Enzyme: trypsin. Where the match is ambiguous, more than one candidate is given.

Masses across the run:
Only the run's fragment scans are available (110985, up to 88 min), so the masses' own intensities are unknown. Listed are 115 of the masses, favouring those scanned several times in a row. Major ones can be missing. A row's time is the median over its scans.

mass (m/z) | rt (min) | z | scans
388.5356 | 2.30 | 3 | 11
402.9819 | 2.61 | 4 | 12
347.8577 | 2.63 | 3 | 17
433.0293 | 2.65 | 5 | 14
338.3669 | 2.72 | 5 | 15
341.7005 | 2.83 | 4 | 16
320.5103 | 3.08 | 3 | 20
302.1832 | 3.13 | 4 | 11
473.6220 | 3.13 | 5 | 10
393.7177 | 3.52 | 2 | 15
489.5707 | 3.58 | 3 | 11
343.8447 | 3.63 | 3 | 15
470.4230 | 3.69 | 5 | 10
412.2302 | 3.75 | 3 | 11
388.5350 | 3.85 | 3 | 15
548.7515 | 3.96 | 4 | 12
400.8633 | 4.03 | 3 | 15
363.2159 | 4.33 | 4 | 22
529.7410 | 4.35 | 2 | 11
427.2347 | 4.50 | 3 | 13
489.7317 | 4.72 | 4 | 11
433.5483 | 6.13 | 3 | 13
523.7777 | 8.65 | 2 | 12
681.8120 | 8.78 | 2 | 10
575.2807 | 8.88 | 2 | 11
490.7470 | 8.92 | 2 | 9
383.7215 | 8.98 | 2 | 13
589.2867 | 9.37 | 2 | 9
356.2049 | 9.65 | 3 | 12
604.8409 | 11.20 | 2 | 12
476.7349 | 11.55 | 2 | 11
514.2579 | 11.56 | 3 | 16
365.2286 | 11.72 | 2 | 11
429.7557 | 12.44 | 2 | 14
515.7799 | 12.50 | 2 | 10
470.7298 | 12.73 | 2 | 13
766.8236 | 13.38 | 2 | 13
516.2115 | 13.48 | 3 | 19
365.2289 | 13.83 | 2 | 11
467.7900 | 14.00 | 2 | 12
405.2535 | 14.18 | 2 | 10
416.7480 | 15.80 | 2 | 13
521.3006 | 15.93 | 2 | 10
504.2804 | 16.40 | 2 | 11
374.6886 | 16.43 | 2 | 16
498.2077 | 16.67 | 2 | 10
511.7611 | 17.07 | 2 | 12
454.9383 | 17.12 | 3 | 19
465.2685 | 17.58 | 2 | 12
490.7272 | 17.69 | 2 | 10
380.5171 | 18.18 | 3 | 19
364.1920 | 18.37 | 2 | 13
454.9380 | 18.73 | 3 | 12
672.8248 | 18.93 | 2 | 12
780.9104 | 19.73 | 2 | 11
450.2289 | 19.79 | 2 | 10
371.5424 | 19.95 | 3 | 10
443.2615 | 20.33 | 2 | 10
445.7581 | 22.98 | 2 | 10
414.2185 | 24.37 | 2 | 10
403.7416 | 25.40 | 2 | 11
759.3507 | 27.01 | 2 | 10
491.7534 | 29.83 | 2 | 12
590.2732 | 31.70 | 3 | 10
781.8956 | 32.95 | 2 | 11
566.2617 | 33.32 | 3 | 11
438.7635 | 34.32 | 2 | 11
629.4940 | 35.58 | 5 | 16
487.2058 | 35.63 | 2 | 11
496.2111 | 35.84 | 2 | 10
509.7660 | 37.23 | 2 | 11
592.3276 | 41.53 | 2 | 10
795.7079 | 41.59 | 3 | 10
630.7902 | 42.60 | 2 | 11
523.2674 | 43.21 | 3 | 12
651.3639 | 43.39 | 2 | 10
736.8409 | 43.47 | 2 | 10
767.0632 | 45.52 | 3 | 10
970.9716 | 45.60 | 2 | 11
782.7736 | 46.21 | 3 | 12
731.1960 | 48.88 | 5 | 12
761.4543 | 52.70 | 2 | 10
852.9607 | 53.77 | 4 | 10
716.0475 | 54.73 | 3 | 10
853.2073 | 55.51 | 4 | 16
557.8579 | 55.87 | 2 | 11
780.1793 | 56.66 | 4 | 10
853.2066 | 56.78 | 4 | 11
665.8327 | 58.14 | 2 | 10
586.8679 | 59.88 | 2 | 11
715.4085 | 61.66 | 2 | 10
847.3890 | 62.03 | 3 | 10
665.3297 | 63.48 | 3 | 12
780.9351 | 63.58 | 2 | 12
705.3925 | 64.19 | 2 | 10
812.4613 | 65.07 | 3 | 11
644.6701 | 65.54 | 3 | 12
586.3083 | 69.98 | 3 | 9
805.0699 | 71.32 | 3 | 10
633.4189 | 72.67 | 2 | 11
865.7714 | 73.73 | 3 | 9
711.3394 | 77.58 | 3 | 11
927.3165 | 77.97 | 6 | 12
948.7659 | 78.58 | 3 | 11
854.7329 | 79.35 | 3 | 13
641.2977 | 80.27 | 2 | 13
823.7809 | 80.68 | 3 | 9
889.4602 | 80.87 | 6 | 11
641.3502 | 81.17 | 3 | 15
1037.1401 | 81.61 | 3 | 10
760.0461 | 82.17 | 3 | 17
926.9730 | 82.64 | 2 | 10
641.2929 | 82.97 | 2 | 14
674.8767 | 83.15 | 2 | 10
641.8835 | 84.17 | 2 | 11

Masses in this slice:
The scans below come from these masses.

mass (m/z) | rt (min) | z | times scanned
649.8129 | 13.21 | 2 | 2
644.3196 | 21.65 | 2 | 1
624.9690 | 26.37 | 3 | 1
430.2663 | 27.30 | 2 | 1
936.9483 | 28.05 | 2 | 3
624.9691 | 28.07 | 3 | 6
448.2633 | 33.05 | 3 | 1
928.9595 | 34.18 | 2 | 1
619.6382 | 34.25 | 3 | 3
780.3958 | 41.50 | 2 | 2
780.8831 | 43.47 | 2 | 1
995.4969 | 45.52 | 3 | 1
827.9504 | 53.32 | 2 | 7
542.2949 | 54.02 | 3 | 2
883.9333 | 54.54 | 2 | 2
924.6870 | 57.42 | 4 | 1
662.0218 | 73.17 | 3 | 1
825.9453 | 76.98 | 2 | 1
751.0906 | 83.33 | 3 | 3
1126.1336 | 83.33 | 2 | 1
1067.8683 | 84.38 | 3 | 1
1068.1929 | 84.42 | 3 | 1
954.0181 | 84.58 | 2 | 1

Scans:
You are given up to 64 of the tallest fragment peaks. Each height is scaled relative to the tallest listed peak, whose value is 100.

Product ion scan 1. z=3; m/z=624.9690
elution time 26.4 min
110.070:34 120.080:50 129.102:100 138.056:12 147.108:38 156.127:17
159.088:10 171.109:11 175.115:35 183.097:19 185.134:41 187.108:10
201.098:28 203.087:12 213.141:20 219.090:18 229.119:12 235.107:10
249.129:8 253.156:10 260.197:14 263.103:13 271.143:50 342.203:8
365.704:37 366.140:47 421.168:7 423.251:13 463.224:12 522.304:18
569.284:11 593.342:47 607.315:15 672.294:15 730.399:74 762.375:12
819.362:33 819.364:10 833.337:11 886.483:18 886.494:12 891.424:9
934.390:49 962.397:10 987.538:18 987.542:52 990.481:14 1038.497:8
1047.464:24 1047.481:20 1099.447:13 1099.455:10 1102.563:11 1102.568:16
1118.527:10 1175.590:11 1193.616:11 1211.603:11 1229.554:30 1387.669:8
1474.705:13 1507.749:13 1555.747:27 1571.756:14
Suggested sequence: AMVPSGASTGIHEALEM(ox)R
P(correct): 0.35
Runners-up: -
Peak annotations:
110.070:34 [H immonium] 120.080:50 [?] 129.102:100 [?] 138.056:12 [?] 147.108:38 [?] 156.127:17 [?]
159.088:10 [?] 171.109:11 [?] 175.115:35 [?] 183.097:19 [?] 185.134:41 [?] 187.108:10 [?]
201.098:28 [?] 203.087:12 [b2] 213.141:20 [?] 219.090:18 [?] 229.119:12 [?] 235.107:10 [?]
249.129:8 [?] 253.156:10 [?] 260.197:14 [?] 263.103:13 [?] 271.143:50 [?] 342.203:8 [?]
365.704:37 [?] 366.140:47 [?] 421.168:7 [?] 423.251:13 [?] 463.224:12 [?] 522.304:18 [?]
569.284:11 [?] 593.342:47 [?] 607.315:15 [?] 672.294:15 [?] 730.399:74 [?] 762.375:12 [?]
819.362:33 [?] 819.364:10 [?] 833.337:11 [?] 886.483:18 [?] 886.494:12 [?] 891.424:9 [?]
934.390:49 [?] 962.397:10 [?] 987.538:18 [?] 987.542:52 [?] 990.481:14 [?] 1038.497:8 [?]
1047.464:24 [?] 1047.481:20 [?] 1099.447:13 [?] 1099.455:10 [?] 1102.563:11 [?] 1102.568:16 [?]
1118.527:10 [?] 1175.590:11 [?] 1193.616:11 [?] 1211.603:11 [?] 1229.554:30 [?] 1387.669:8 [y13]
1474.705:13 [y14] 1507.749:13 [y15-CH4SO] 1555.747:27 [?] 1571.756:14 [y15]

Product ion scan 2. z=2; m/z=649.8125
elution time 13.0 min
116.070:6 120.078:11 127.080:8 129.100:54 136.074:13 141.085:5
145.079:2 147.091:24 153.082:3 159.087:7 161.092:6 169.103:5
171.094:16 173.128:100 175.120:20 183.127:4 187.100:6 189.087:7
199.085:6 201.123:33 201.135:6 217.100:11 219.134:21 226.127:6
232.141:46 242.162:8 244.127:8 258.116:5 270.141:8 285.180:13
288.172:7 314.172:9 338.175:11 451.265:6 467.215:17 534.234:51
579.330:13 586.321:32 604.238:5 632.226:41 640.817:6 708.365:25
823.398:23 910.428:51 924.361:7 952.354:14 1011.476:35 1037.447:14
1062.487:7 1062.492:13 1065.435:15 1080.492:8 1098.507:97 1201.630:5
Suggested sequence: SLSTSDEQLYR
P(correct): 0.99
Runners-up: -
Peak annotations:
116.070:6 [?] 120.078:11 [?] 127.080:8 [?] 129.100:54 [?] 136.074:13 [Y immonium] 141.085:5 [?]
145.079:2 [?] 147.091:24 [?] 153.082:3 [?] 159.087:7 [?] 161.092:6 [internal-ST-CO] 169.103:5 [?]
171.094:16 [?] 173.128:100 [a2] 175.120:20 [y1] 183.127:4 [?] 187.100:6 [?] 189.087:7 [internal-ST]
199.085:6 [?] 201.123:33 [b2] 201.135:6 [?] 217.100:11 [?] 219.134:21 [?] 226.127:6 [?]
232.141:46 [?] 242.162:8 [?] 244.127:8 [?] 258.116:5 [?] 270.141:8 [b3-H2O] 285.180:13 [?]
288.172:7 [?] 314.172:9 [?] 338.175:11 [?] 451.265:6 [y3] 467.215:17 [?] 534.234:51 [?]
579.330:13 [y4] 586.321:32 [?] 604.238:5 [?] 632.226:41 [?] 640.817:6 [p-H2O++] 708.365:25 [y5]
823.398:23 [y6] 910.428:51 [y7] 924.361:7 [?] 952.354:14 [?] 1011.476:35 [y8] 1037.447:14 [?]
1062.487:7 [?] 1062.492:13 [?] 1065.435:15 [?] 1080.492:8 [y9-H2O] 1098.507:97 [y9] 1201.630:5 [?]

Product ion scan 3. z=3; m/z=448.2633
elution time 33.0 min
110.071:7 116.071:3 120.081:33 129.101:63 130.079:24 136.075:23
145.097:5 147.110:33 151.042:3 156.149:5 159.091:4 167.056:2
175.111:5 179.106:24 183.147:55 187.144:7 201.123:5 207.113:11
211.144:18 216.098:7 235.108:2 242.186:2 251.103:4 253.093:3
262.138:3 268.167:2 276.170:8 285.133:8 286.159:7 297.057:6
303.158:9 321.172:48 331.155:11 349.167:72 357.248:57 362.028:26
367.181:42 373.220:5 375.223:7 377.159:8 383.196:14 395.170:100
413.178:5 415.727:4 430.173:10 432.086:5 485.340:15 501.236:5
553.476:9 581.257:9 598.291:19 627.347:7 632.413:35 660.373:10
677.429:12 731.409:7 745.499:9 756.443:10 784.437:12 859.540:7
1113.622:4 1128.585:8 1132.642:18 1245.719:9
Suggested sequence: PLGDTNIFKPIK
P(correct): 0.99
Runners-up: -
Peak annotations:
110.071:7 [?] 116.071:3 [?] 120.081:33 [F immonium] 129.101:63 [y1-H2O] 130.079:24 [?] 136.075:23 [?]
145.097:5 [?] 147.110:33 [y1] 151.042:3 [?] 156.149:5 [?] 159.091:4 [?] 167.056:2 [?]
175.111:5 [?] 179.106:24 [?] 183.147:55 [a2] 187.144:7 [?] 201.123:5 [?] 207.113:11 [?]
211.144:18 [b2] 216.098:7 [?] 235.108:2 [?] 242.186:2 [y2-H2O] 251.103:4 [?] 253.093:3 [?]
262.138:3 [?] 268.167:2 [b3] 276.170:8 [?] 285.133:8 [?] 286.159:7 [?] 297.057:6 [?]
303.158:9 [?] 321.172:48 [?] 331.155:11 [?] 349.167:72 [?] 357.248:57 [y3] 362.028:26 [?]
367.181:42 [?] 373.220:5 [?] 375.223:7 [?] 377.159:8 [?] 383.196:14 [b4] 395.170:100 [?]
413.178:5 [?] 415.727:4 [?] 430.173:10 [?] 432.086:5 [?] 485.340:15 [y4] 501.236:5 [?]
553.476:9 [?] 581.257:9 [b6-NH3] 598.291:19 [b6] 627.347:7 [?] 632.413:35 [y5] 660.373:10 [?]
677.429:12 [?] 731.409:7 [?] 745.499:9 [y6] 756.443:10 [?] 784.437:12 [?] 859.540:7 [y7]
1113.622:4 [?] 1128.585:8 [?] 1132.642:18 [y10] 1245.719:9 [y11]

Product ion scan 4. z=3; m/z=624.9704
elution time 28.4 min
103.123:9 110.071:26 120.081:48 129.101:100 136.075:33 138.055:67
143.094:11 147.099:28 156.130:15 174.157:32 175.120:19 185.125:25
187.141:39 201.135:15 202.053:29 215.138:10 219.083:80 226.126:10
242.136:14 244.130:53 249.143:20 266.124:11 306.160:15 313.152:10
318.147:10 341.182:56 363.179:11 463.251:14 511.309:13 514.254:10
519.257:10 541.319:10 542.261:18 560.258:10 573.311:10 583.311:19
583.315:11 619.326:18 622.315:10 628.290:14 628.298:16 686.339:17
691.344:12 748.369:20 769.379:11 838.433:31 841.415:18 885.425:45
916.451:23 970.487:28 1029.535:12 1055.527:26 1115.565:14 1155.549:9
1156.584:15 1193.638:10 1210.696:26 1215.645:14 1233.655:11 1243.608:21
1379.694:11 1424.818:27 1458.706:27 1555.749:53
Suggested sequence: AM(ox)VPSGASTGIHEALEMR
P(correct): 0.99
Runners-up: -
Peak annotations:
103.123:9 [?] 110.071:26 [H immonium] 120.081:48 [?] 129.101:100 [?] 136.075:33 [?] 138.055:67 [?]
143.094:11 [?] 147.099:28 [?] 156.130:15 [?] 174.157:32 [?] 175.120:19 [y1] 185.125:25 [?]
187.141:39 [?] 201.135:15 [?] 202.053:29 [?] 215.138:10 [?] 219.083:80 [b2] 226.126:10 [?]
242.136:14 [?] 244.130:53 [?] 249.143:20 [?] 266.124:11 [?] 306.160:15 [y2] 313.152:10 [internal-PSGA]
318.147:10 [b3] 341.182:56 [internal-VPSG] 363.179:11 [?] 463.251:14 [?] 511.309:13 [?] 514.254:10 [?]
519.257:10 [y9-H2O++] 541.319:10 [?] 542.261:18 [?] 560.258:10 [?] 573.311:10 [?] 583.311:19 [?]
583.315:11 [?] 619.326:18 [y5] 622.315:10 [y11++] 628.290:14 [?] 628.298:16 [?] 686.339:17 [y13++]
691.344:12 [?] 748.369:20 [y6] 769.379:11 [y15-H2O++] 838.433:31 [?] 841.415:18 [?] 885.425:45 [y7]
916.451:23 [?] 970.487:28 [?] 1029.535:12 [?] 1055.527:26 [y9] 1115.565:14 [?] 1155.549:9 [?]
1156.584:15 [y10] 1193.638:10 [?] 1210.696:26 [?] 1215.645:14 [?] 1233.655:11 [?] 1243.608:21 [y11]
1379.694:11 [?] 1424.818:27 [?] 1458.706:27 [y14] 1555.749:53 [y15]

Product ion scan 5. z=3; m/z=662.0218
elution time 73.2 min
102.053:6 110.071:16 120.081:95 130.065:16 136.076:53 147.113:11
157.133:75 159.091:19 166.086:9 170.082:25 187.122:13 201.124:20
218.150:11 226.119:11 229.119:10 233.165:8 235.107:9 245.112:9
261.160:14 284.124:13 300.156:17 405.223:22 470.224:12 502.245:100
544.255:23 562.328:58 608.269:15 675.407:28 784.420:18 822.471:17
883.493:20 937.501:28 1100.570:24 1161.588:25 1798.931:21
Suggested sequence: AIDINKEVYDFLATATAK isolated at M+1
P(correct): 0.99
Runners-up: -
Peak annotations:
102.053:6 [?] 110.071:16 [?] 120.081:95 [F immonium] 130.065:16 [?] 136.076:53 [Y immonium] 147.113:11 [y1]
157.133:75 [a2] 159.091:19 [?] 166.086:9 [?] 170.082:25 [?] 187.122:13 [?] 201.124:20 [y2-NH3]
218.150:11 [y2] 226.119:11 [?] 229.119:10 [internal-ID] 233.165:8 [internal-FL-CO] 235.107:9 [?] 245.112:9 [?]
261.160:14 [internal-FL] 284.124:13 [?] 300.156:17 [b3] 405.223:22 [?] 470.224:12 [?] 502.245:100 [?]
544.255:23 [?] 562.328:58 [y6] 608.269:15 [?] 675.407:28 [y7] 784.420:18 [b7] 822.471:17 [y8]
883.493:20 [b8] 937.501:28 [y9] 1100.570:24 [y10] 1161.588:25 [b10] 1798.931:21 [y16]

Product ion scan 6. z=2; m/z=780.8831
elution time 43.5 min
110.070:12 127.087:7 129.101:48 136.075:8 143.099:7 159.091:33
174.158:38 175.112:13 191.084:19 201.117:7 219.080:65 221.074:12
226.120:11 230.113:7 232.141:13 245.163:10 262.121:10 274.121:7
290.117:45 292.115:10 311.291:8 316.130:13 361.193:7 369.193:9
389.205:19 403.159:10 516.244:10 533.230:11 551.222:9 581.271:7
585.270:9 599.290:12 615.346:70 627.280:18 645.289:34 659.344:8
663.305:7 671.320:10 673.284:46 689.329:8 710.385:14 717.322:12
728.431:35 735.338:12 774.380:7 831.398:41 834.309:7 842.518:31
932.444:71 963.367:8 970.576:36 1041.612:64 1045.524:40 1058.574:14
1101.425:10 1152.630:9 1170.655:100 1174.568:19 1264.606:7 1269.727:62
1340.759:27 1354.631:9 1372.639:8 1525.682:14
Suggested sequence: ISWEITGN(deam)DANALR
P(correct): 0.80
Runners-up: ISWEITGNDAN(deam)ALR, probability 0.05
Peak annotations for the leading candidate:
110.070:12 [?] 127.087:7 [?] 129.101:48 [?] 136.075:8 [?] 143.099:7 [?] 159.091:33 [W immonium]
174.158:38 [?] 175.112:13 [?] 191.084:19 [?] 201.117:7 [?] 219.080:65 [?] 221.074:12 [?]
226.120:11 [?] 230.113:7 [?] 232.141:13 [?] 245.163:10 [?] 262.121:10 [?] 274.121:7 [?]
290.117:45 [?] 292.115:10 [?] 311.291:8 [?] 316.130:13 [?] 361.193:7 [?] 369.193:9 [b3-H2O]
389.205:19 [?] 403.159:10 [?] 516.244:10 [b4] 533.230:11 [?] 551.222:9 [?] 581.271:7 [?]
585.270:9 [?] 599.290:12 [?] 615.346:70 [?] 627.280:18 [?] 645.289:34 [?] 659.344:8 [y6]
663.305:7 [?] 671.320:10 [?] 673.284:46 [?] 689.329:8 [?] 710.385:14 [?] 717.322:12 [?]
728.431:35 [?] 735.338:12 [?] 774.380:7 [y7] 831.398:41 [y8] 834.309:7 [?] 842.518:31 [?]
932.444:71 [y9] 963.367:8 [?] 970.576:36 [?] 1041.612:64 [?] 1045.524:40 [y10] 1058.574:14 [?]
1101.425:10 [?] 1152.630:9 [?] 1170.655:100 [?] 1174.568:19 [y11] 1264.606:7 [?] 1269.727:62 [?]
1340.759:27 [?] 1354.631:9 [?] 1372.639:8 [?] 1525.682:14 [?]

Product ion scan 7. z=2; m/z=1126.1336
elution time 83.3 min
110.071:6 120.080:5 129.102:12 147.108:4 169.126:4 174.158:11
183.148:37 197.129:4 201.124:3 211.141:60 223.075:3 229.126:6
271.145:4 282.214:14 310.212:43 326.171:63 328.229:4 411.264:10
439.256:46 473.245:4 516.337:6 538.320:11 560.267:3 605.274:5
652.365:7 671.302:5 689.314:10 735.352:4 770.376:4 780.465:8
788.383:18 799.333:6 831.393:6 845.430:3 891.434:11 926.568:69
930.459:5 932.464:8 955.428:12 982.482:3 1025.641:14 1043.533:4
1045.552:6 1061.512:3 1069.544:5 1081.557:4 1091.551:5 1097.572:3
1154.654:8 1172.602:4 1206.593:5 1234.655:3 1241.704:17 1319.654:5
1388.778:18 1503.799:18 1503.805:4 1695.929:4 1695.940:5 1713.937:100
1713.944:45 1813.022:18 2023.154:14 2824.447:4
Suggested sequence: (ac)-SVPIVPIDFSEVPALEQLKK
P(correct): 0.99
Runners-up: -
Peak annotations:
110.071:6 [?] 120.080:5 [F immonium] 129.102:12 [y1-H2O] 147.108:4 [?] 169.126:4 [?] 174.158:11 [?]
183.148:37 [?] 197.129:4 [?] 201.124:3 [a2] 211.141:60 [?] 223.075:3 [?] 229.126:6 [?]
271.145:4 [?] 282.214:14 [?] 310.212:43 [internal-VPI] 326.171:63 [b3] 328.229:4 [?] 411.264:10 [a4]
439.256:46 [b4] 473.245:4 [?] 516.337:6 [?] 538.320:11 [b5] 560.267:3 [?] 605.274:5 [?]
652.365:7 [internal-PALEQL] 671.302:5 [?] 689.314:10 [internal-PIDFSE] 735.352:4 [?] 770.376:4 [?] 780.465:8 [?]
788.383:18 [?] 799.333:6 [?] 831.393:6 [?] 845.430:3 [?] 891.434:11 [?] 926.568:69 [y8]
930.459:5 [?] 932.464:8 [?] 955.428:12 [?] 982.482:3 [?] 1025.641:14 [y9] 1043.533:4 [?]
1045.552:6 [?] 1061.512:3 [?] 1069.544:5 [?] 1081.557:4 [?] 1091.551:5 [?] 1097.572:3 [?]
1154.654:8 [?] 1172.602:4 [?] 1206.593:5 [?] 1234.655:3 [?] 1241.704:17 [y11] 1319.654:5 [?]
1388.778:18 [y12] 1503.799:18 [?] 1503.805:4 [y13] 1695.929:4 [y15-H2O] 1695.940:5 [?] 1713.937:100 [?]
1713.944:45 [y15] 1813.022:18 [y16] 2023.154:14 [y18] 2824.447:4 [?]

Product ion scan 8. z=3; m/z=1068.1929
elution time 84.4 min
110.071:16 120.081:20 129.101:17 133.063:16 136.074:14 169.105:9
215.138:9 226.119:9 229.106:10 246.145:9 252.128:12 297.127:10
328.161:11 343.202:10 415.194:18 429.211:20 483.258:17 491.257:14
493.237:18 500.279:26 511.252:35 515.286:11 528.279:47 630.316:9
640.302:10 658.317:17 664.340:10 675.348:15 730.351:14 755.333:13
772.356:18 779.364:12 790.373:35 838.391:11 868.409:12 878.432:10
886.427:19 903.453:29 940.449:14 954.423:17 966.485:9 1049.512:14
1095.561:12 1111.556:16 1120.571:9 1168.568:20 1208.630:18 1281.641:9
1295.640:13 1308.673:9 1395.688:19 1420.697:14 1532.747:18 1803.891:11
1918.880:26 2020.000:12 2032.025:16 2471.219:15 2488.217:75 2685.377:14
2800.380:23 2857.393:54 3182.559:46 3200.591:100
Suggested sequence: DKVGPNTPSDAVSQSIAHNLVEFFENEVR isolated at M+3
P(correct): 0.65
Runners-up: DKVGPN(deam)TPSDAVSQSIAHNLVEFFENEVR isolated at M+2, probability 0.15; DKVGPNTPSDAVSQ(deam)SIAHNLVEFFENEVR isolated at M+2, probability 0.10
Peak annotations for the leading candidate:
110.071:16 [H immonium] 120.081:20 [F immonium] 129.101:17 [?] 133.063:16 [?] 136.074:14 [?] 169.105:9 [?]
215.138:9 [?] 226.119:9 [b2-H2O] 229.106:10 [?] 246.145:9 [?] 252.128:12 [?] 297.127:10 [?]
328.161:11 [?] 343.202:10 [b3] 415.194:18 [?] 429.211:20 [?] 483.258:17 [?] 491.257:14 [?]
493.237:18 [?] 500.279:26 [?] 511.252:35 [?] 515.286:11 [?] 528.279:47 [?] 630.316:9 [?]
640.302:10 [?] 658.317:17 [?] 664.340:10 [?] 675.348:15 [?] 730.351:14 [?] 755.333:13 [?]
772.356:18 [?] 779.364:12 [?] 790.373:35 [b16-NH3++] 838.391:11 [?] 868.409:12 [?] 878.432:10 [b9-H2O]
886.427:19 [?] 903.453:29 [?] 940.449:14 [y7] 954.423:17 [?] 966.485:9 [y16++] 1049.512:14 [?]
1095.561:12 [?] 1111.556:16 [?] 1120.571:9 [?] 1168.568:20 [y9] 1208.630:18 [?] 1281.641:9 [y10]
1295.640:13 [?] 1308.673:9 [?] 1395.688:19 [y11] 1420.697:14 [y26-NH3++] 1532.747:18 [y12] 1803.891:11 [y15]
1918.880:26 [?] 2020.000:12 [?] 2032.025:16 [b20] 2471.219:15 [y22-NH3] 2488.217:75 [y22] 2685.377:14 [?]
2800.380:23 [y25] 2857.393:54 [y26] 3182.559:46 [?] 3200.591:100 [?]

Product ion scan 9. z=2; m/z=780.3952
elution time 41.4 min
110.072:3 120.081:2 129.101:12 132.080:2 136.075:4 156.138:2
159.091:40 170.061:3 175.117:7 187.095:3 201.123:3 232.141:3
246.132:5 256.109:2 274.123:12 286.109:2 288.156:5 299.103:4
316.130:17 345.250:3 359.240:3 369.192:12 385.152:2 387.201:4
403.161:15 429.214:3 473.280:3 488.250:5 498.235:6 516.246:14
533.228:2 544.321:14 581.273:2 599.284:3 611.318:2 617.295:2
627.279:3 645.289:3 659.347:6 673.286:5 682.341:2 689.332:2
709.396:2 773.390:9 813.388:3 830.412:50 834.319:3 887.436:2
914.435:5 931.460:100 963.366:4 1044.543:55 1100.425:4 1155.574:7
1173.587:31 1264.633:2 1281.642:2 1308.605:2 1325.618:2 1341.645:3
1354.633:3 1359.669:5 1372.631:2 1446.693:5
Suggested sequence: ISWEITGNDANALR
P(correct): 0.99
Runners-up: -
Peak annotations:
110.072:3 [?] 120.081:2 [?] 129.101:12 [?] 132.080:2 [?] 136.075:4 [?] 156.138:2 [?]
159.091:40 [W immonium] 170.061:3 [?] 175.117:7 [y1] 187.095:3 [?] 201.123:3 [b2] 232.141:3 [?]
246.132:5 [?] 256.109:2 [?] 274.123:12 [?] 286.109:2 [?] 288.156:5 [?] 299.103:4 [?]
316.130:17 [internal-WE] 345.250:3 [?] 359.240:3 [y3] 369.192:12 [b3-H2O] 385.152:2 [internal-SWE-H2O] 387.201:4 [b3]
403.161:15 [internal-SWE] 429.214:3 [internal-WEI] 473.280:3 [y4] 488.250:5 [a4] 498.235:6 [b4-H2O] 516.246:14 [b4]
533.228:2 [?] 544.321:14 [y5] 581.273:2 [?] 599.284:3 [?] 611.318:2 [b5-H2O] 617.295:2 [?]
627.279:3 [?] 645.289:3 [?] 659.347:6 [y6] 673.286:5 [?] 682.341:2 [?] 689.332:2 [?]
709.396:2 [?] 773.390:9 [y7] 813.388:3 [y8-NH3] 830.412:50 [y8] 834.319:3 [?] 887.436:2 [?]
914.435:5 [y9-NH3] 931.460:100 [y9] 963.366:4 [?] 1044.543:55 [y10] 1100.425:4 [?] 1155.574:7 [y11-H2O]
1173.587:31 [y11] 1264.633:2 [?] 1281.642:2 [?] 1308.605:2 [?] 1325.618:2 [?] 1341.645:3 [y12-H2O]
1354.633:3 [?] 1359.669:5 [y12] 1372.631:2 [?] 1446.693:5 [y13]

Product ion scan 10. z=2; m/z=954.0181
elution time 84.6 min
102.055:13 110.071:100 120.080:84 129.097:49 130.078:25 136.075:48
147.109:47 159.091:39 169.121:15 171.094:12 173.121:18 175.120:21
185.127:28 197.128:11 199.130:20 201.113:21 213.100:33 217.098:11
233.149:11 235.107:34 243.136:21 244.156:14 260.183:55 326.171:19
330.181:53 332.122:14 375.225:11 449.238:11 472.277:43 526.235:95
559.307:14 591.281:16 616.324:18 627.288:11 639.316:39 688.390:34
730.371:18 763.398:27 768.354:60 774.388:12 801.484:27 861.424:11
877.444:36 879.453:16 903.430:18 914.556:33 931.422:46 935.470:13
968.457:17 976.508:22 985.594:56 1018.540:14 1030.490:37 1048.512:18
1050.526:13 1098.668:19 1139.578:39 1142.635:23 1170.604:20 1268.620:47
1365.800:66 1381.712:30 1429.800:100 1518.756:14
Suggested sequence: FSLEPSM(ox)IALLAELDIK isolated at M+1
P(correct): 0.80
Runners-up: FSLEP(ox)SMIALLAELDIK isolated at M+1, probability 0.15
Peak annotations for the leading candidate:
102.055:13 [E immonium] 110.071:100 [?] 120.080:84 [F immonium] 129.097:49 [?] 130.078:25 [?] 136.075:48 [?]
147.109:47 [?] 159.091:39 [?] 169.121:15 [?] 171.094:12 [?] 173.121:18 [?] 175.120:21 [?]
185.127:28 [?] 197.128:11 [?] 199.130:20 [?] 201.113:21 [?] 213.100:33 [?] 217.098:11 [b2-H2O]
233.149:11 [?] 235.107:34 [b2] 243.136:21 [?] 244.156:14 [?] 260.183:55 [?] 326.171:19 [?]
330.181:53 [b3-H2O] 332.122:14 [?] 375.225:11 [y3] 449.238:11 [?] 472.277:43 [?] 526.235:95 [?]
559.307:14 [?] 591.281:16 [?] 616.324:18 [?] 627.288:11 [?] 639.316:39 [?] 688.390:34 [y6]
730.371:18 [?] 763.398:27 [?] 768.354:60 [?] 774.388:12 [?] 801.484:27 [?] 861.424:11 [?]
877.444:36 [?] 879.453:16 [?] 903.430:18 [b8-H2O] 914.556:33 [y8] 931.422:46 [?] 935.470:13 [?]
968.457:17 [?] 976.508:22 [?] 985.594:56 [y9] 1018.540:14 [?] 1030.490:37 [?] 1048.512:18 [?]
1050.526:13 [?] 1098.668:19 [y10] 1139.578:39 [?] 1142.635:23 [?] 1170.604:20 [?] 1268.620:47 [?]
1365.800:66 [y13-CH4SO] 1381.712:30 [?] 1429.800:100 [y13] 1518.756:14 [?]

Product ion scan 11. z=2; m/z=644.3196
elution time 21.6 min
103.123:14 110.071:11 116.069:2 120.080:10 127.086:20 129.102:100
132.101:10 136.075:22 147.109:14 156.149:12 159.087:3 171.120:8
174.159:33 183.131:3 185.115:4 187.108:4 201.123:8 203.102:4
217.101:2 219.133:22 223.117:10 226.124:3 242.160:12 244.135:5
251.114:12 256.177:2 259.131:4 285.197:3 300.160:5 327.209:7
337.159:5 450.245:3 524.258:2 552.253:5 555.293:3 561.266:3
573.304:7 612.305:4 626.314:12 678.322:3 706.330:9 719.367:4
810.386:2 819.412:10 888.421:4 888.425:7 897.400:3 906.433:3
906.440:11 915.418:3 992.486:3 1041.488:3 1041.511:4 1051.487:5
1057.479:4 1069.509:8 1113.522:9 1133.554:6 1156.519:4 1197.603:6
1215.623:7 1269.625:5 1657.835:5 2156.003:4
Suggested sequence: GPSQAQHISYSL
P(correct): 0.99
Runners-up: -
Peak annotations:
103.123:14 [?] 110.071:11 [H immonium] 116.069:2 [?] 120.080:10 [?] 127.086:20 [a2] 129.102:100 [?]
132.101:10 [y1] 136.075:22 [Y immonium] 147.109:14 [?] 156.149:12 [?] 159.087:3 [?] 171.120:8 [?]
174.159:33 [?] 183.131:3 [?] 185.115:4 [?] 187.108:4 [?] 201.123:8 [y2-H2O] 203.102:4 [?]
217.101:2 [?] 219.133:22 [y2] 223.117:10 [?] 226.124:3 [?] 242.160:12 [?] 244.135:5 [?]
251.114:12 [?] 256.177:2 [?] 259.131:4 [?] 285.197:3 [?] 300.160:5 [?] 327.209:7 [?]
337.159:5 [internal-AQH] 450.245:3 [internal-AQHI] 524.258:2 [?] 552.253:5 [?] 555.293:3 [?] 561.266:3 [?]
573.304:7 [?] 612.305:4 [?] 626.314:12 [?] 678.322:3 [?] 706.330:9 [b7] 719.367:4 [y6]
810.386:2 [?] 819.412:10 [b8] 888.421:4 [?] 888.425:7 [b9-H2O] 897.400:3 [?] 906.433:3 [?]
906.440:11 [b9] 915.418:3 [?] 992.486:3 [?] 1041.488:3 [?] 1041.511:4 [a10] 1051.487:5 [b10-H2O]
1057.479:4 [?] 1069.509:8 [b10] 1113.522:9 [?] 1133.554:6 [y10] 1156.519:4 [b11] 1197.603:6 [?]
1215.623:7 [?] 1269.625:5 [?] 1657.835:5 [?] 2156.003:4 [?]

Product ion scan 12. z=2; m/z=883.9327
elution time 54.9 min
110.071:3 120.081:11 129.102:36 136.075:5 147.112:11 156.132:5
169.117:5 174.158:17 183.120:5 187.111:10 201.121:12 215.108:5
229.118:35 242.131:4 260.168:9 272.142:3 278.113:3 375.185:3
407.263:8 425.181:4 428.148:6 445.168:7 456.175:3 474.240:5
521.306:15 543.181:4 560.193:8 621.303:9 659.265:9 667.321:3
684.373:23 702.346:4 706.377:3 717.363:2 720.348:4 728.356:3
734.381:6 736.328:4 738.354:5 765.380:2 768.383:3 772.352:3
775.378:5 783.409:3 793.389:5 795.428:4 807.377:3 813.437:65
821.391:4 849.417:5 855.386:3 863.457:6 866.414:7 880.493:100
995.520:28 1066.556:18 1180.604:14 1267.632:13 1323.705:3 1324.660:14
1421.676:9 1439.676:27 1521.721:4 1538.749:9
Suggested sequence: IDVN(deam)GSNADPVYNFLK
P(correct): 0.99
Runners-up: -
Peak annotations:
110.071:3 [?] 120.081:11 [F immonium] 129.102:36 [y1-H2O] 136.075:5 [Y immonium] 147.112:11 [y1] 156.132:5 [?]
169.117:5 [?] 174.158:17 [?] 183.120:5 [?] 187.111:10 [?] 201.121:12 [a2] 215.108:5 [?]
229.118:35 [b2] 242.131:4 [?] 260.168:9 [?] 272.142:3 [?] 278.113:3 [internal-YN] 375.185:3 [?]
407.263:8 [y3] 425.181:4 [internal-YNF] 428.148:6 [?] 445.168:7 [?] 456.175:3 [?] 474.240:5 [?]
521.306:15 [y4] 543.181:4 [?] 560.193:8 [?] 621.303:9 [internal-PVYNF] 659.265:9 [?] 667.321:3 [?]
684.373:23 [y5] 702.346:4 [?] 706.377:3 [?] 717.363:2 [?] 720.348:4 [y13++] 728.356:3 [?]
734.381:6 [?] 736.328:4 [?] 738.354:5 [?] 765.380:2 [?] 768.383:3 [?] 772.352:3 [b8]
775.378:5 [?] 783.409:3 [?] 793.389:5 [?] 795.428:4 [?] 807.377:3 [?] 813.437:65 [?]
821.391:4 [?] 849.417:5 [?] 855.386:3 [?] 863.457:6 [y7-NH3] 866.414:7 [?] 880.493:100 [y7]
995.520:28 [y8] 1066.556:18 [y9] 1180.604:14 [y10] 1267.632:13 [y11] 1323.705:3 [?] 1324.660:14 [y12]
1421.676:9 [y13-H2O] 1439.676:27 [y13] 1521.721:4 [y14-NH3] 1538.749:9 [y14]

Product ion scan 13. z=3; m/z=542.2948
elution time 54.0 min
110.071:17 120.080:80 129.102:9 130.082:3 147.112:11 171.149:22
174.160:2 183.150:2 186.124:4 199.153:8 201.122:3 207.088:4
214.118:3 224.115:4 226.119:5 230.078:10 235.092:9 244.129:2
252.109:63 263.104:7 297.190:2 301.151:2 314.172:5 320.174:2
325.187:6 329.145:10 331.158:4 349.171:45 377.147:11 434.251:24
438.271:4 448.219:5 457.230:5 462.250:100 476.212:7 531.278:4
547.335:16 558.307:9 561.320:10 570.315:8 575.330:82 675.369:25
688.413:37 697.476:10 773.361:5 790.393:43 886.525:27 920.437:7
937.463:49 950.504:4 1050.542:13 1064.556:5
Suggested sequence: HNPLILFDNVISDK
P(correct): 0.99
Runners-up: -
Peak annotations:
110.071:17 [H immonium] 120.080:80 [F immonium] 129.102:9 [y1-H2O] 130.082:3 [?] 147.112:11 [y1] 171.149:22 [?]
174.160:2 [?] 183.150:2 [?] 186.124:4 [internal-NV-CO] 199.153:8 [?] 201.122:3 [internal-IS] 207.088:4 [?]
214.118:3 [internal-NV] 224.115:4 [a2] 226.119:5 [?] 230.078:10 [internal-DN] 235.092:9 [?] 244.129:2 [y2-H2O]
252.109:63 [b2] 263.104:7 [internal-FD] 297.190:2 [?] 301.151:2 [?] 314.172:5 [?] 320.174:2 [?]
325.187:6 [internal-NPL] 329.145:10 [internal-DNV] 331.158:4 [?] 349.171:45 [y3] 377.147:11 [internal-FDN] 434.251:24 [a4]
438.271:4 [internal-NPLI] 448.219:5 [?] 457.230:5 [?] 462.250:100 [b4] 476.212:7 [internal-FDNV] 531.278:4 [?]
547.335:16 [a5] 558.307:9 [b5-NH3] 561.320:10 [y5] 570.315:8 [?] 575.330:82 [b5] 675.369:25 [y6]
688.413:37 [b6] 697.476:10 [?] 773.361:5 [y7-NH3] 790.393:43 [y7] 886.525:27 [?] 920.437:7 [y8-NH3]
937.463:49 [y8] 950.504:4 [b8] 1050.542:13 [y9] 1064.556:5 [b9]

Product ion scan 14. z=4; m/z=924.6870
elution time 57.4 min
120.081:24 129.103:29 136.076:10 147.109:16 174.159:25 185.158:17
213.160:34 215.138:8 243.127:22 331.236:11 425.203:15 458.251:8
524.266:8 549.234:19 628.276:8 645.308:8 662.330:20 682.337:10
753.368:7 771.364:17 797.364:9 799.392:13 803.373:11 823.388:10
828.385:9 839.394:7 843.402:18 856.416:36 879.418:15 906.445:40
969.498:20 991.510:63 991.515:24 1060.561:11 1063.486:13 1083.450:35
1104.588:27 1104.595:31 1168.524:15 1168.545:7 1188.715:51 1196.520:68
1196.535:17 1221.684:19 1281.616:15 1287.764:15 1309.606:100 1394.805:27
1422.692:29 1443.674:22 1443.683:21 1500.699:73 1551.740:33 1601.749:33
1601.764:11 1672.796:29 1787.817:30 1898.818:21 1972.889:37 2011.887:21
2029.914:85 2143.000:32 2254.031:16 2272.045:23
Suggested sequence: FVDEHPGGDEILIELGGQDATGPFDDIGHSEDAIK isolated at M+2
P(correct): 0.99
Runners-up: -
Peak annotations:
120.081:24 [F immonium] 129.103:29 [y1-H2O] 136.076:10 [?] 147.109:16 [?] 174.159:25 [?] 185.158:17 [?]
213.160:34 [?] 215.138:8 [?] 243.127:22 [?] 331.236:11 [y3] 425.203:15 [?] 458.251:8 [?]
524.266:8 [?] 549.234:19 [?] 628.276:8 [b5] 645.308:8 [y6-NH3] 662.330:20 [y6] 682.337:10 [?]
753.368:7 [?] 771.364:17 [?] 797.364:9 [?] 799.392:13 [y7] 803.373:11 [?] 823.388:10 [?]
828.385:9 [y16-NH3++] 839.394:7 [y8-NH3] 843.402:18 [?] 856.416:36 [y8] 879.418:15 [?] 906.445:40 [?]
969.498:20 [y9] 991.510:63 [?] 991.515:24 [?] 1060.561:11 [?] 1063.486:13 [y21-NH3++] 1083.450:35 [b10]
1104.588:27 [?] 1104.595:31 [?] 1168.524:15 [a11] 1168.545:7 [?] 1188.715:51 [?] 1196.520:68 [b11]
1196.535:17 [?] 1221.684:19 [?] 1281.616:15 [a12] 1287.764:15 [?] 1309.606:100 [b12] 1394.805:27 [?]
1422.692:29 [b13] 1443.674:22 [y13] 1443.683:21 [?] 1500.699:73 [y14] 1551.740:33 [b14] 1601.749:33 [y15]
1601.764:11 [?] 1672.796:29 [y16] 1787.817:30 [y17] 1898.818:21 [y18-NH3] 1972.889:37 [y19] 2011.887:21 [y20-H2O]
2029.914:85 [y20] 2143.000:32 [y21] 2254.031:16 [y22-H2O] 2272.045:23 [y22]

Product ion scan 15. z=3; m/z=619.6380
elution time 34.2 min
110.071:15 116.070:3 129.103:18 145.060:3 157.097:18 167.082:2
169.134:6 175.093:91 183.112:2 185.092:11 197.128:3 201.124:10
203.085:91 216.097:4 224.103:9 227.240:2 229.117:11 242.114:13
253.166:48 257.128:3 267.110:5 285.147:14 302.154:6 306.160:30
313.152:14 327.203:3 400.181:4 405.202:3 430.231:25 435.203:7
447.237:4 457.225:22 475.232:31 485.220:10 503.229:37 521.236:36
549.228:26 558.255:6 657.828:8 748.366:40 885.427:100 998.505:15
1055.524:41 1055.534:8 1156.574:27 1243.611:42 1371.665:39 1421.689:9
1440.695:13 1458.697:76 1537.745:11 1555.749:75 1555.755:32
Compared with scan 4, this peptide measures about 16.00 Da lighter. Recurring here: that scan's y2, y6, y7, y9, y10, y11, y14 and y15. Shifted by that mass: that scan's b2 to 203.085, b3 to 302.154.
Suggested sequence: AMVPSGASTGIHEALEMR
P(correct): 0.99
Runners-up: -
Peak annotations:
110.071:15 [H immonium] 116.070:3 [?] 129.103:18 [?] 145.060:3 [internal-SG] 157.097:18 [internal-PS-CO] 167.082:2 [internal-PS-H2O]
169.134:6 [internal-VP-CO] 175.093:91 [a2] 183.112:2 [?] 185.092:11 [internal-PS] 197.128:3 [internal-VP] 201.124:10 [?]
203.085:91 [b2] 216.097:4 [internal-SGA] 224.103:9 [internal-PSG-H2O] 227.240:2 [?] 229.117:11 [?] 242.114:13 [internal-PSG]
253.166:48 [?] 257.128:3 [?] 267.110:5 [internal-HE] 285.147:14 [?] 302.154:6 [b3] 306.160:30 [y2]
313.152:14 [internal-PSGA] 327.203:3 [?] 400.181:4 [internal-PSGAS] 405.202:3 [?] 430.231:25 [?] 435.203:7 [y3]
447.237:4 [?] 457.225:22 [?] 475.232:31 [?] 485.220:10 [?] 503.229:37 [?] 521.236:36 [?]
549.228:26 [?] 558.255:6 [?] 657.828:8 [y12++] 748.366:40 [y6] 885.427:100 [y7] 998.505:15 [y8]
1055.524:41 [?] 1055.534:8 [y9] 1156.574:27 [y10] 1243.611:42 [y11] 1371.665:39 [y13] 1421.689:9 [?]
1440.695:13 [y14-H2O] 1458.697:76 [y14] 1537.745:11 [y15-H2O] 1555.749:75 [?] 1555.755:32 [y15]

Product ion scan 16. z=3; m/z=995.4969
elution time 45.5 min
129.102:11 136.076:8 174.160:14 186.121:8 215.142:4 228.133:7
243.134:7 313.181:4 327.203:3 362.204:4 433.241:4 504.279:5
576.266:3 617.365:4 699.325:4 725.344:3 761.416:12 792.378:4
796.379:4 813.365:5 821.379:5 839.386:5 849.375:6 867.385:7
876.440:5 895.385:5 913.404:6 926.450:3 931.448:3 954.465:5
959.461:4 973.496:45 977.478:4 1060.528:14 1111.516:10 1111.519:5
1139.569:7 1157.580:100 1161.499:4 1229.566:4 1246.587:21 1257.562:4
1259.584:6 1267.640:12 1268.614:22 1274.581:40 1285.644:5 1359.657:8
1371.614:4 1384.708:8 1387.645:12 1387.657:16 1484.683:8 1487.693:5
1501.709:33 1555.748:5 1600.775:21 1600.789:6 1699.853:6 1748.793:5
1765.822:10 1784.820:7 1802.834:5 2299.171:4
Suggested sequence: IEADFIGHNNYINVVQPSPDGSLAASAGK
P(correct): 0.99
Runners-up: -
Peak annotations:
129.102:11 [y1-H2O] 136.076:8 [Y immonium] 174.160:14 [?] 186.121:8 [?] 215.142:4 [a2] 228.133:7 [internal-IN]
243.134:7 [b2] 313.181:4 [?] 327.203:3 [internal-INV] 362.204:4 [y4] 433.241:4 [y5] 504.279:5 [y6]
576.266:3 [b5] 617.365:4 [y7] 699.325:4 [?] 725.344:3 [?] 761.416:12 [y9] 792.378:4 [b14-NH3++]
796.379:4 [?] 813.365:5 [?] 821.379:5 [?] 839.386:5 [?] 849.375:6 [?] 867.385:7 [?]
876.440:5 [y10] 895.385:5 [?] 913.404:6 [?] 926.450:3 [?] 931.448:3 [?] 954.465:5 [b17-NH3++]
959.461:4 [?] 973.496:45 [y11] 977.478:4 [?] 1060.528:14 [y12] 1111.516:10 [b10] 1111.519:5 [?]
1139.569:7 [y13-H2O] 1157.580:100 [y13] 1161.499:4 [?] 1229.566:4 [?] 1246.587:21 [a11] 1257.562:4 [b11-NH3]
1259.584:6 [?] 1267.640:12 [y14-H2O] 1268.614:22 [y14-NH3] 1274.581:40 [b11] 1285.644:5 [y14] 1359.657:8 [?]
1371.614:4 [?] 1384.708:8 [y15] 1387.645:12 [?] 1387.657:16 [b12] 1484.683:8 [b13-NH3] 1487.693:5 [?]
1501.709:33 [b13] 1555.748:5 [?] 1600.775:21 [b14] 1600.789:6 [?] 1699.853:6 [b15] 1748.793:5 [?]
1765.822:10 [?] 1784.820:7 [?] 1802.834:5 [?] 2299.171:4 [?]

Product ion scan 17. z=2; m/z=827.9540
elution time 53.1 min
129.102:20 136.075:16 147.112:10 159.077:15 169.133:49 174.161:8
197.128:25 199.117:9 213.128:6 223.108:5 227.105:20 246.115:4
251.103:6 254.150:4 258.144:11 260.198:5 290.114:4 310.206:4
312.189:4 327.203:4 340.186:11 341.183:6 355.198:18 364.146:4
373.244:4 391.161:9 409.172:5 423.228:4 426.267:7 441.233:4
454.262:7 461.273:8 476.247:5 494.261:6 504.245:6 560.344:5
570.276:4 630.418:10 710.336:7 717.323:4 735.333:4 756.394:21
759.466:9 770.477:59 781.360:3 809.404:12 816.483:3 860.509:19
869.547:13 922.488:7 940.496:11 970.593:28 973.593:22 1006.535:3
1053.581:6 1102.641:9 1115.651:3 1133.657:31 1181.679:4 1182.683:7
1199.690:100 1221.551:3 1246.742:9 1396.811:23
Suggested sequence: YSGTLYTVPLVNSLK
P(correct): 0.99
Runners-up: -
Peak annotations:
129.102:20 [y1-H2O] 136.075:16 [Y immonium] 147.112:10 [y1] 159.077:15 [?] 169.133:49 [?] 174.161:8 [?]
197.128:25 [?] 199.117:9 [?] 213.128:6 [?] 223.108:5 [a2] 227.105:20 [?] 246.115:4 [?]
251.103:6 [b2] 254.150:4 [?] 258.144:11 [?] 260.198:5 [y2] 290.114:4 [b3-H2O] 310.206:4 [?]
312.189:4 [?] 327.203:4 [internal-LVN] 340.186:11 [?] 341.183:6 [?] 355.198:18 [?] 364.146:4 [?]
373.244:4 [?] 391.161:9 [b4-H2O] 409.172:5 [b4] 423.228:4 [?] 426.267:7 [y8-H2O++] 441.233:4 [?]
454.262:7 [?] 461.273:8 [y4] 476.247:5 [?] 494.261:6 [?] 504.245:6 [b5-H2O] 560.344:5 [y5]
570.276:4 [?] 630.418:10 [?] 710.336:7 [?] 717.323:4 [?] 735.333:4 [?] 756.394:21 [?]
759.466:9 [?] 770.477:59 [y7] 781.360:3 [?] 809.404:12 [?] 816.483:3 [?] 860.509:19 [?]
869.547:13 [y8] 922.488:7 [?] 940.496:11 [?] 970.593:28 [y9] 973.593:22 [?] 1006.535:3 [?]
1053.581:6 [?] 1102.641:9 [?] 1115.651:3 [y10-H2O] 1133.657:31 [y10] 1181.679:4 [?] 1182.683:7 [?]
1199.690:100 [?] 1221.551:3 [?] 1246.742:9 [y11] 1396.811:23 [?]
Probably co-isolated: TGVPVPELTEGTVLIK, charge 2, m/z 826.98; its peaks: b2 159.077, b3 258.144, b4 355.198, y6 630.418, y7 759.466, y8 860.509, y9 973.593, y10 1102.641, y11 1199.690

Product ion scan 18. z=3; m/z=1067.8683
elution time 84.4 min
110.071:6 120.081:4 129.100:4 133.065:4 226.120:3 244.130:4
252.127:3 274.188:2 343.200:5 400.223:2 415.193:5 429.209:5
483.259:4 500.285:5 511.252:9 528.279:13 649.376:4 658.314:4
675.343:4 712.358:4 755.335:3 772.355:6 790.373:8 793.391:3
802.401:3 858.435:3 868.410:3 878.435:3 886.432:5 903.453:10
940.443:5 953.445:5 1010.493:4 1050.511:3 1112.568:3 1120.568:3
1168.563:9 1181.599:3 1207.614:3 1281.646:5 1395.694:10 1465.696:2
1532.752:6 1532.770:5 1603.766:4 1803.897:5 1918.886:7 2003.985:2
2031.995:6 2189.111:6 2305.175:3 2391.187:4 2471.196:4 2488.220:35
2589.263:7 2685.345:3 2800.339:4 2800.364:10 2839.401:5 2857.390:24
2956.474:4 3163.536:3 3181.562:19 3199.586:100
Suggested sequence: DKVGPNTPSDAVSQSIAHNLVEFFENEVR isolated at M+2
P(correct): 0.99
Runners-up: -
Peak annotations:
110.071:6 [H immonium] 120.081:4 [F immonium] 129.100:4 [?] 133.065:4 [?] 226.120:3 [b2-H2O] 244.130:4 [b2]
252.127:3 [?] 274.188:2 [y2] 343.200:5 [b3] 400.223:2 [b4] 415.193:5 [?] 429.209:5 [?]
483.259:4 [?] 500.285:5 [?] 511.252:9 [?] 528.279:13 [?] 649.376:4 [?] 658.314:4 [?]
675.343:4 [?] 712.358:4 [b7] 755.335:3 [?] 772.355:6 [?] 790.373:8 [b16-NH3++] 793.391:3 [y6]
802.401:3 [y13++] 858.435:3 [?] 868.410:3 [?] 878.435:3 [b9-H2O] 886.432:5 [?] 903.453:10 [?]
940.443:5 [y7] 953.445:5 [?] 1010.493:4 [?] 1050.511:3 [y18-H2O++] 1112.568:3 [?] 1120.568:3 [?]
1168.563:9 [y9] 1181.599:3 [b12] 1207.614:3 [?] 1281.646:5 [y10] 1395.694:10 [y11] 1465.696:2 [b15-H2O]
1532.752:6 [y12] 1532.770:5 [?] 1603.766:4 [y13] 1803.897:5 [y15] 1918.886:7 [?] 2003.985:2 [?]
2031.995:6 [b20] 2189.111:6 [y19] 2305.175:3 [?] 2391.187:4 [y21] 2471.196:4 [y22-NH3] 2488.220:35 [y22]
2589.263:7 [y23] 2685.345:3 [?] 2800.339:4 [?] 2800.364:10 [y25] 2839.401:5 [y26-H2O] 2857.390:24 [y26]
2956.474:4 [y27] 3163.536:3 [?] 3181.562:19 [?] 3199.586:100 [p]

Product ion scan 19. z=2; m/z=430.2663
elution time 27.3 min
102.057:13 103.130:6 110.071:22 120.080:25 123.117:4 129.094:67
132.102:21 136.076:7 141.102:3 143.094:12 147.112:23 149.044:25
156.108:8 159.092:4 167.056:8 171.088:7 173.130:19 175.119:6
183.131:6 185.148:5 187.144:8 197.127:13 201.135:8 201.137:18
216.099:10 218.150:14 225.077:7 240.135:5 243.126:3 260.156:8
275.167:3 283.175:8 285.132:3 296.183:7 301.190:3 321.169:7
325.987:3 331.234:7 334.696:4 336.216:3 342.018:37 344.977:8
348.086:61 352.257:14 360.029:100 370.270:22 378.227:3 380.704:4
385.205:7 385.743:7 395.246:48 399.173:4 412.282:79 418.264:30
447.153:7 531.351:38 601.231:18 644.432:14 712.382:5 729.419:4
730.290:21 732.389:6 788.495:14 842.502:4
Suggested sequence: AGSLISLAK
P(correct): 0.99
Runners-up: -
Peak annotations:
102.057:13 [?] 103.130:6 [?] 110.071:22 [?] 120.080:25 [?] 123.117:4 [?] 129.094:67 [?]
132.102:21 [?] 136.076:7 [?] 141.102:3 [?] 143.094:12 [?] 147.112:23 [y1] 149.044:25 [?]
156.108:8 [?] 159.092:4 [?] 167.056:8 [?] 171.088:7 [?] 173.130:19 [?] 175.119:6 [?]
183.131:6 [?] 185.148:5 [?] 187.144:8 [?] 197.127:13 [?] 201.135:8 [?] 201.137:18 [?]
216.099:10 [b3] 218.150:14 [y2] 225.077:7 [?] 240.135:5 [?] 243.126:3 [?] 260.156:8 [?]
275.167:3 [?] 283.175:8 [?] 285.132:3 [?] 296.183:7 [?] 301.190:3 [?] 321.169:7 [?]
325.987:3 [?] 331.234:7 [y3] 334.696:4 [?] 336.216:3 [?] 342.018:37 [?] 344.977:8 [?]
348.086:61 [?] 352.257:14 [?] 360.029:100 [?] 370.270:22 [?] 378.227:3 [?] 380.704:4 [?]
385.205:7 [?] 385.743:7 [y8-H2O++] 395.246:48 [?] 399.173:4 [?] 412.282:79 [?] 418.264:30 [y4]
447.153:7 [?] 531.351:38 [y5] 601.231:18 [?] 644.432:14 [y6] 712.382:5 [?] 729.419:4 [?]
730.290:21 [?] 732.389:6 [?] 788.495:14 [y8] 842.502:4 [?]

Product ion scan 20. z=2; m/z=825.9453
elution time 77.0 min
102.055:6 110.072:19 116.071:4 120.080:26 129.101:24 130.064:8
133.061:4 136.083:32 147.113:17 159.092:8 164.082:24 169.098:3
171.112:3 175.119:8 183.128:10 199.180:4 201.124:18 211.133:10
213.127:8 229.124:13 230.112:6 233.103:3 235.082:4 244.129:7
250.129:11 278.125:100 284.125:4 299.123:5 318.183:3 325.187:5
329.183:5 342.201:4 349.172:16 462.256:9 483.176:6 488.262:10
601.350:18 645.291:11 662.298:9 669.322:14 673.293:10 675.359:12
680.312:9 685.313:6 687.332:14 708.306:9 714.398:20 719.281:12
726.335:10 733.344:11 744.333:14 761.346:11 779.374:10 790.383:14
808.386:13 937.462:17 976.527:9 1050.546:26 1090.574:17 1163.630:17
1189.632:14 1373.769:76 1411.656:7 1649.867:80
Compared with scan 13, this peptide measures about 26.01 Da heavier. The peaks in common include that scan's y1, y3, y8 and y9. Moved by the same mass: that scan's b2 to 278.125, b4 to 488.262, b5 to 601.350, b8 to 976.527, b9 to 1090.574.
Suggested sequence: (+26)-HNPLILFDNVISDK
P(correct): 0.85
Runners-up: -
Peak annotations:
102.055:6 [?] 110.072:19 [H immonium] 116.071:4 [?] 120.080:26 [F immonium] 129.101:24 [y1-H2O] 130.064:8 [?]
133.061:4 [?] 136.083:32 [?] 147.113:17 [y1] 159.092:8 [?] 164.082:24 [b1] 169.098:3 [?]
171.112:3 [?] 175.119:8 [?] 183.128:10 [?] 199.180:4 [?] 201.124:18 [internal-IS] 211.133:10 [?]
213.127:8 [?] 229.124:13 [?] 230.112:6 [?] 233.103:3 [?] 235.082:4 [?] 244.129:7 [y2-H2O]
250.129:11 [a2] 278.125:100 [b2] 284.125:4 [?] 299.123:5 [?] 318.183:3 [?] 325.187:5 [internal-NPL]
329.183:5 [?] 342.201:4 [?] 349.172:16 [y3] 462.256:9 [y4] 483.176:6 [?] 488.262:10 [b4]
601.350:18 [b5] 645.291:11 [?] 662.298:9 [?] 669.322:14 [?] 673.293:10 [?] 675.359:12 [?]
680.312:9 [?] 685.313:6 [?] 687.332:14 [?] 708.306:9 [?] 714.398:20 [?] 719.281:12 [?]
726.335:10 [?] 733.344:11 [?] 744.333:14 [?] 761.346:11 [?] 779.374:10 [?] 790.383:14 [?]
808.386:13 [?] 937.462:17 [y8] 976.527:9 [b8] 1050.546:26 [y9] 1090.574:17 [b9] 1163.630:17 [y10]
1189.632:14 [b10] 1373.769:76 [y12] 1411.656:7 [?] 1649.867:80 [?]

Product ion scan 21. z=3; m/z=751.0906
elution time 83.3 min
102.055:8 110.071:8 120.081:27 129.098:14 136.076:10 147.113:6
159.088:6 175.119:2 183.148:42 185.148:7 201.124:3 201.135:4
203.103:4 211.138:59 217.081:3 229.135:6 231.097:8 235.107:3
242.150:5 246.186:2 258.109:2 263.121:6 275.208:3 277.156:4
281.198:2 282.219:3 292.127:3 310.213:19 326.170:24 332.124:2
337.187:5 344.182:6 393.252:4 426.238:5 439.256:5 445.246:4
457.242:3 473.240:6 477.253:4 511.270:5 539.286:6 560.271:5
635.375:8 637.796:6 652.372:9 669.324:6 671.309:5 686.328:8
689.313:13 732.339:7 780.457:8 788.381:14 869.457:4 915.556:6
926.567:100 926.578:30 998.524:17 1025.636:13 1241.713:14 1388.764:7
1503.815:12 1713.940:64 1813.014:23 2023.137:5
Same neutral mass as scan 7, in a different charge state and at about the same time. Shared peaks include that scan's y8, y9, y11, y12, y13, y15, y16 and y18.
Suggested sequence: (ac)-SVPIVPIDFSEVPALEQLKK
P(correct): 0.99
Runners-up: -
Peak annotations:
102.055:8 [a1] 110.071:8 [?] 120.081:27 [F immonium] 129.098:14 [?] 136.076:10 [?] 147.113:6 [y1]
159.088:6 [?] 175.119:2 [?] 183.148:42 [?] 185.148:7 [?] 201.124:3 [a2] 201.135:4 [?]
203.103:4 [?] 211.138:59 [?] 217.081:3 [internal-SE] 229.135:6 [?] 231.097:8 [?] 235.107:3 [internal-FS]
242.150:5 [internal-QL] 246.186:2 [?] 258.109:2 [internal-EQ] 263.121:6 [?] 275.208:3 [y2] 277.156:4 [?]
281.198:2 [?] 282.219:3 [?] 292.127:3 [?] 310.213:19 [internal-VPI] 326.170:24 [b3] 332.124:2 [?]
337.187:5 [?] 344.182:6 [?] 393.252:4 [?] 426.238:5 [?] 439.256:5 [b4] 445.246:4 [?]
457.242:3 [?] 473.240:6 [internal-PIDF] 477.253:4 [?] 511.270:5 [?] 539.286:6 [internal-PALEQ] 560.271:5 [internal-PIDFS]
635.375:8 [b6] 637.796:6 [?] 652.372:9 [?] 669.324:6 [?] 671.309:5 [?] 686.328:8 [?]
689.313:13 [internal-PIDFSE] 732.339:7 [?] 780.457:8 [?] 788.381:14 [?] 869.457:4 [?] 915.556:6 [?]
926.567:100 [y8] 926.578:30 [?] 998.524:17 [?] 1025.636:13 [y9] 1241.713:14 [y11] 1388.764:7 [y12]
1503.815:12 [y13] 1713.940:64 [y15] 1813.014:23 [y16] 2023.137:5 [y18]

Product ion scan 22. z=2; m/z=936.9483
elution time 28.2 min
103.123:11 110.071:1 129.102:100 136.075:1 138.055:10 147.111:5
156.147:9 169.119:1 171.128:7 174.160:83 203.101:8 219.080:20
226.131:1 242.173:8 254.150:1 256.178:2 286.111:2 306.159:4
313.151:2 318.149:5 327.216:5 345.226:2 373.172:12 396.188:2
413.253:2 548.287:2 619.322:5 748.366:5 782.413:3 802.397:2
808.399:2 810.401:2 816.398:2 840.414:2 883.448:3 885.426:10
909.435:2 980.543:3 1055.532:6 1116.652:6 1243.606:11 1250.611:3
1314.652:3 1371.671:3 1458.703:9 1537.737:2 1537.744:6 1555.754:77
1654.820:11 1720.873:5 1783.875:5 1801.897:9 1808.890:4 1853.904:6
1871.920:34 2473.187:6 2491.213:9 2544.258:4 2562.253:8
The same neutral mass as scan 4, in a different charge state and at about the same time. Recurring here: scan 4's y2, y5, y6, y7, y9, y11, y14 and y15.
Suggested sequence: AM(ox)VPSGASTGIHEALEMR
P(correct): 0.99
Runners-up: -
Peak annotations:
103.123:11 [?] 110.071:1 [H immonium] 129.102:100 [?] 136.075:1 [?] 138.055:10 [?] 147.111:5 [?]
156.147:9 [?] 169.119:1 [?] 171.128:7 [?] 174.160:83 [?] 203.101:8 [?] 219.080:20 [b2]
226.131:1 [?] 242.173:8 [?] 254.150:1 [b3-CH4SO] 256.178:2 [?] 286.111:2 [?] 306.159:4 [y2]
313.151:2 [internal-PSGA] 318.149:5 [b3] 327.216:5 [?] 345.226:2 [?] 373.172:12 [?] 396.188:2 [?]
413.253:2 [?] 548.287:2 [y4] 619.322:5 [y5] 748.366:5 [y6] 782.413:3 [?] 802.397:2 [?]
808.399:2 [?] 810.401:2 [?] 816.398:2 [?] 840.414:2 [?] 883.448:3 [?] 885.426:10 [y7]
909.435:2 [?] 980.543:3 [?] 1055.532:6 [y9] 1116.652:6 [?] 1243.606:11 [y11] 1250.611:3 [?]
1314.652:3 [y12] 1371.671:3 [y13] 1458.703:9 [y14] 1537.737:2 [?] 1537.744:6 [y15-H2O] 1555.754:77 [y15]
1654.820:11 [y16] 1720.873:5 [?] 1783.875:5 [?] 1801.897:9 [?] 1808.890:4 [?] 1853.904:6 [?]
1871.920:34 [?] 2473.187:6 [?] 2491.213:9 [?] 2544.258:4 [?] 2562.253:8 [?]

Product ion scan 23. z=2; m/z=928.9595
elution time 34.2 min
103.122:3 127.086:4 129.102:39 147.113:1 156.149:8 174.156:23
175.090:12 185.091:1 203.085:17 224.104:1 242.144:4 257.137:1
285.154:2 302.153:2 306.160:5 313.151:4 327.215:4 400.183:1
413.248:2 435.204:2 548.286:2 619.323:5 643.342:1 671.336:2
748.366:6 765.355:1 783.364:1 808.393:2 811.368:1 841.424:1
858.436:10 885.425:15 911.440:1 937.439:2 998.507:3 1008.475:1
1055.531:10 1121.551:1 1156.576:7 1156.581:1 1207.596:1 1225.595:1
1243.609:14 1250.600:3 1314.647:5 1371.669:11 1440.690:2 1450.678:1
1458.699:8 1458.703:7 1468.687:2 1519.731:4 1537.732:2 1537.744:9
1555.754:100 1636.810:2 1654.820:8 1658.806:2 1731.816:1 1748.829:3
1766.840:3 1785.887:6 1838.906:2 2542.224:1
Same neutral mass as scan 15, at another charge and at about the same time. The peaks in common include that scan's y7, y8, y9, y10, y11, y13, y14 and y15.
Suggested sequence: AMVPSGASTGIHEALEMR
P(correct): 0.90
Runners-up: -
Peak annotations:
103.122:3 [?] 127.086:4 [?] 129.102:39 [?] 147.113:1 [?] 156.149:8 [?] 174.156:23 [?]
175.090:12 [a2] 185.091:1 [internal-PS] 203.085:17 [b2] 224.104:1 [?] 242.144:4 [?] 257.137:1 [?]
285.154:2 [?] 302.153:2 [b3] 306.160:5 [y2] 313.151:4 [internal-PSGA] 327.215:4 [?] 400.183:1 [internal-PSGAS]
413.248:2 [?] 435.204:2 [y3] 548.286:2 [y4] 619.323:5 [y5] 643.342:1 [?] 671.336:2 [?]
748.366:6 [y6] 765.355:1 [?] 783.364:1 [?] 808.393:2 [?] 811.368:1 [?] 841.424:1 [?]
858.436:10 [?] 885.425:15 [y7] 911.440:1 [?] 937.439:2 [?] 998.507:3 [y8] 1008.475:1 [?]
1055.531:10 [y9] 1121.551:1 [?] 1156.576:7 [y10] 1156.581:1 [?] 1207.596:1 [?] 1225.595:1 [y11-H2O]
1243.609:14 [y11] 1250.600:3 [?] 1314.647:5 [y12] 1371.669:11 [y13] 1440.690:2 [y14-H2O] 1450.678:1 [?]
1458.699:8 [y14] 1458.703:7 [?] 1468.687:2 [?] 1519.731:4 [?] 1537.732:2 [?] 1537.744:9 [y15-H2O]
1555.754:100 [y15] 1636.810:2 [y16-H2O] 1654.820:8 [y16] 1658.806:2 [?] 1731.816:1 [?] 1748.829:3 [?]
1766.840:3 [?] 1785.887:6 [?] 1838.906:2 [?] 2542.224:1 [?]

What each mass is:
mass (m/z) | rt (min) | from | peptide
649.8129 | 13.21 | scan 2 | SLSTSDEQLYR
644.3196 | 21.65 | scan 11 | GPSQAQHISYSL
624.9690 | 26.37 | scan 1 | AMVPSGASTGIHEALEM(ox)R (only a guess)
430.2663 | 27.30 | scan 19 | AGSLISLAK
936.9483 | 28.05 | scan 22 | AM(ox)VPSGASTGIHEALEMR
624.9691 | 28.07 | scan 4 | AM(ox)VPSGASTGIHEALEMR
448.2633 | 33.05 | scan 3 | PLGDTNIFKPIK
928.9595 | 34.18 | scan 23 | AMVPSGASTGIHEALEMR
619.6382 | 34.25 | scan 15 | AMVPSGASTGIHEALEMR
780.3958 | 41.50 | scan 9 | ISWEITGNDANALR
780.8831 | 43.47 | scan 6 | ISWEITGN(deam)DANALR (site uncertain)
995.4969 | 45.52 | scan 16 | IEADFIGHNNYINVVQPSPDGSLAASAGK
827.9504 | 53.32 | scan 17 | YSGTLYTVPLVNSLK
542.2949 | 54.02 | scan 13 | HNPLILFDNVISDK
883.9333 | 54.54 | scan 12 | IDVN(deam)GSNADPVYNFLK
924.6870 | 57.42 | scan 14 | FVDEHPGGDEILIELGGQDATGPFDDIGHSEDAIK isolated at M+2
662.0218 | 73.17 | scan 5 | AIDINKEVYDFLATATAK isolated at M+1
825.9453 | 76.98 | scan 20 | (+26)-HNPLILFDNVISDK
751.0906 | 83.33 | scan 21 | (ac)-SVPIVPIDFSEVPALEQLKK
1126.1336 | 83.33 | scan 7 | (ac)-SVPIVPIDFSEVPALEQLKK
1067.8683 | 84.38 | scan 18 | DKVGPNTPSDAVSQSIAHNLVEFFENEVR isolated at M+2
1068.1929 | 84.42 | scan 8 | DKVGPNTPSDAVSQSIAHNLVEFFENEVR isolated at M+3 (uncertain)
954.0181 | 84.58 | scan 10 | FSLEPSM(ox)IALLAELDIK isolated at M+1 (site uncertain)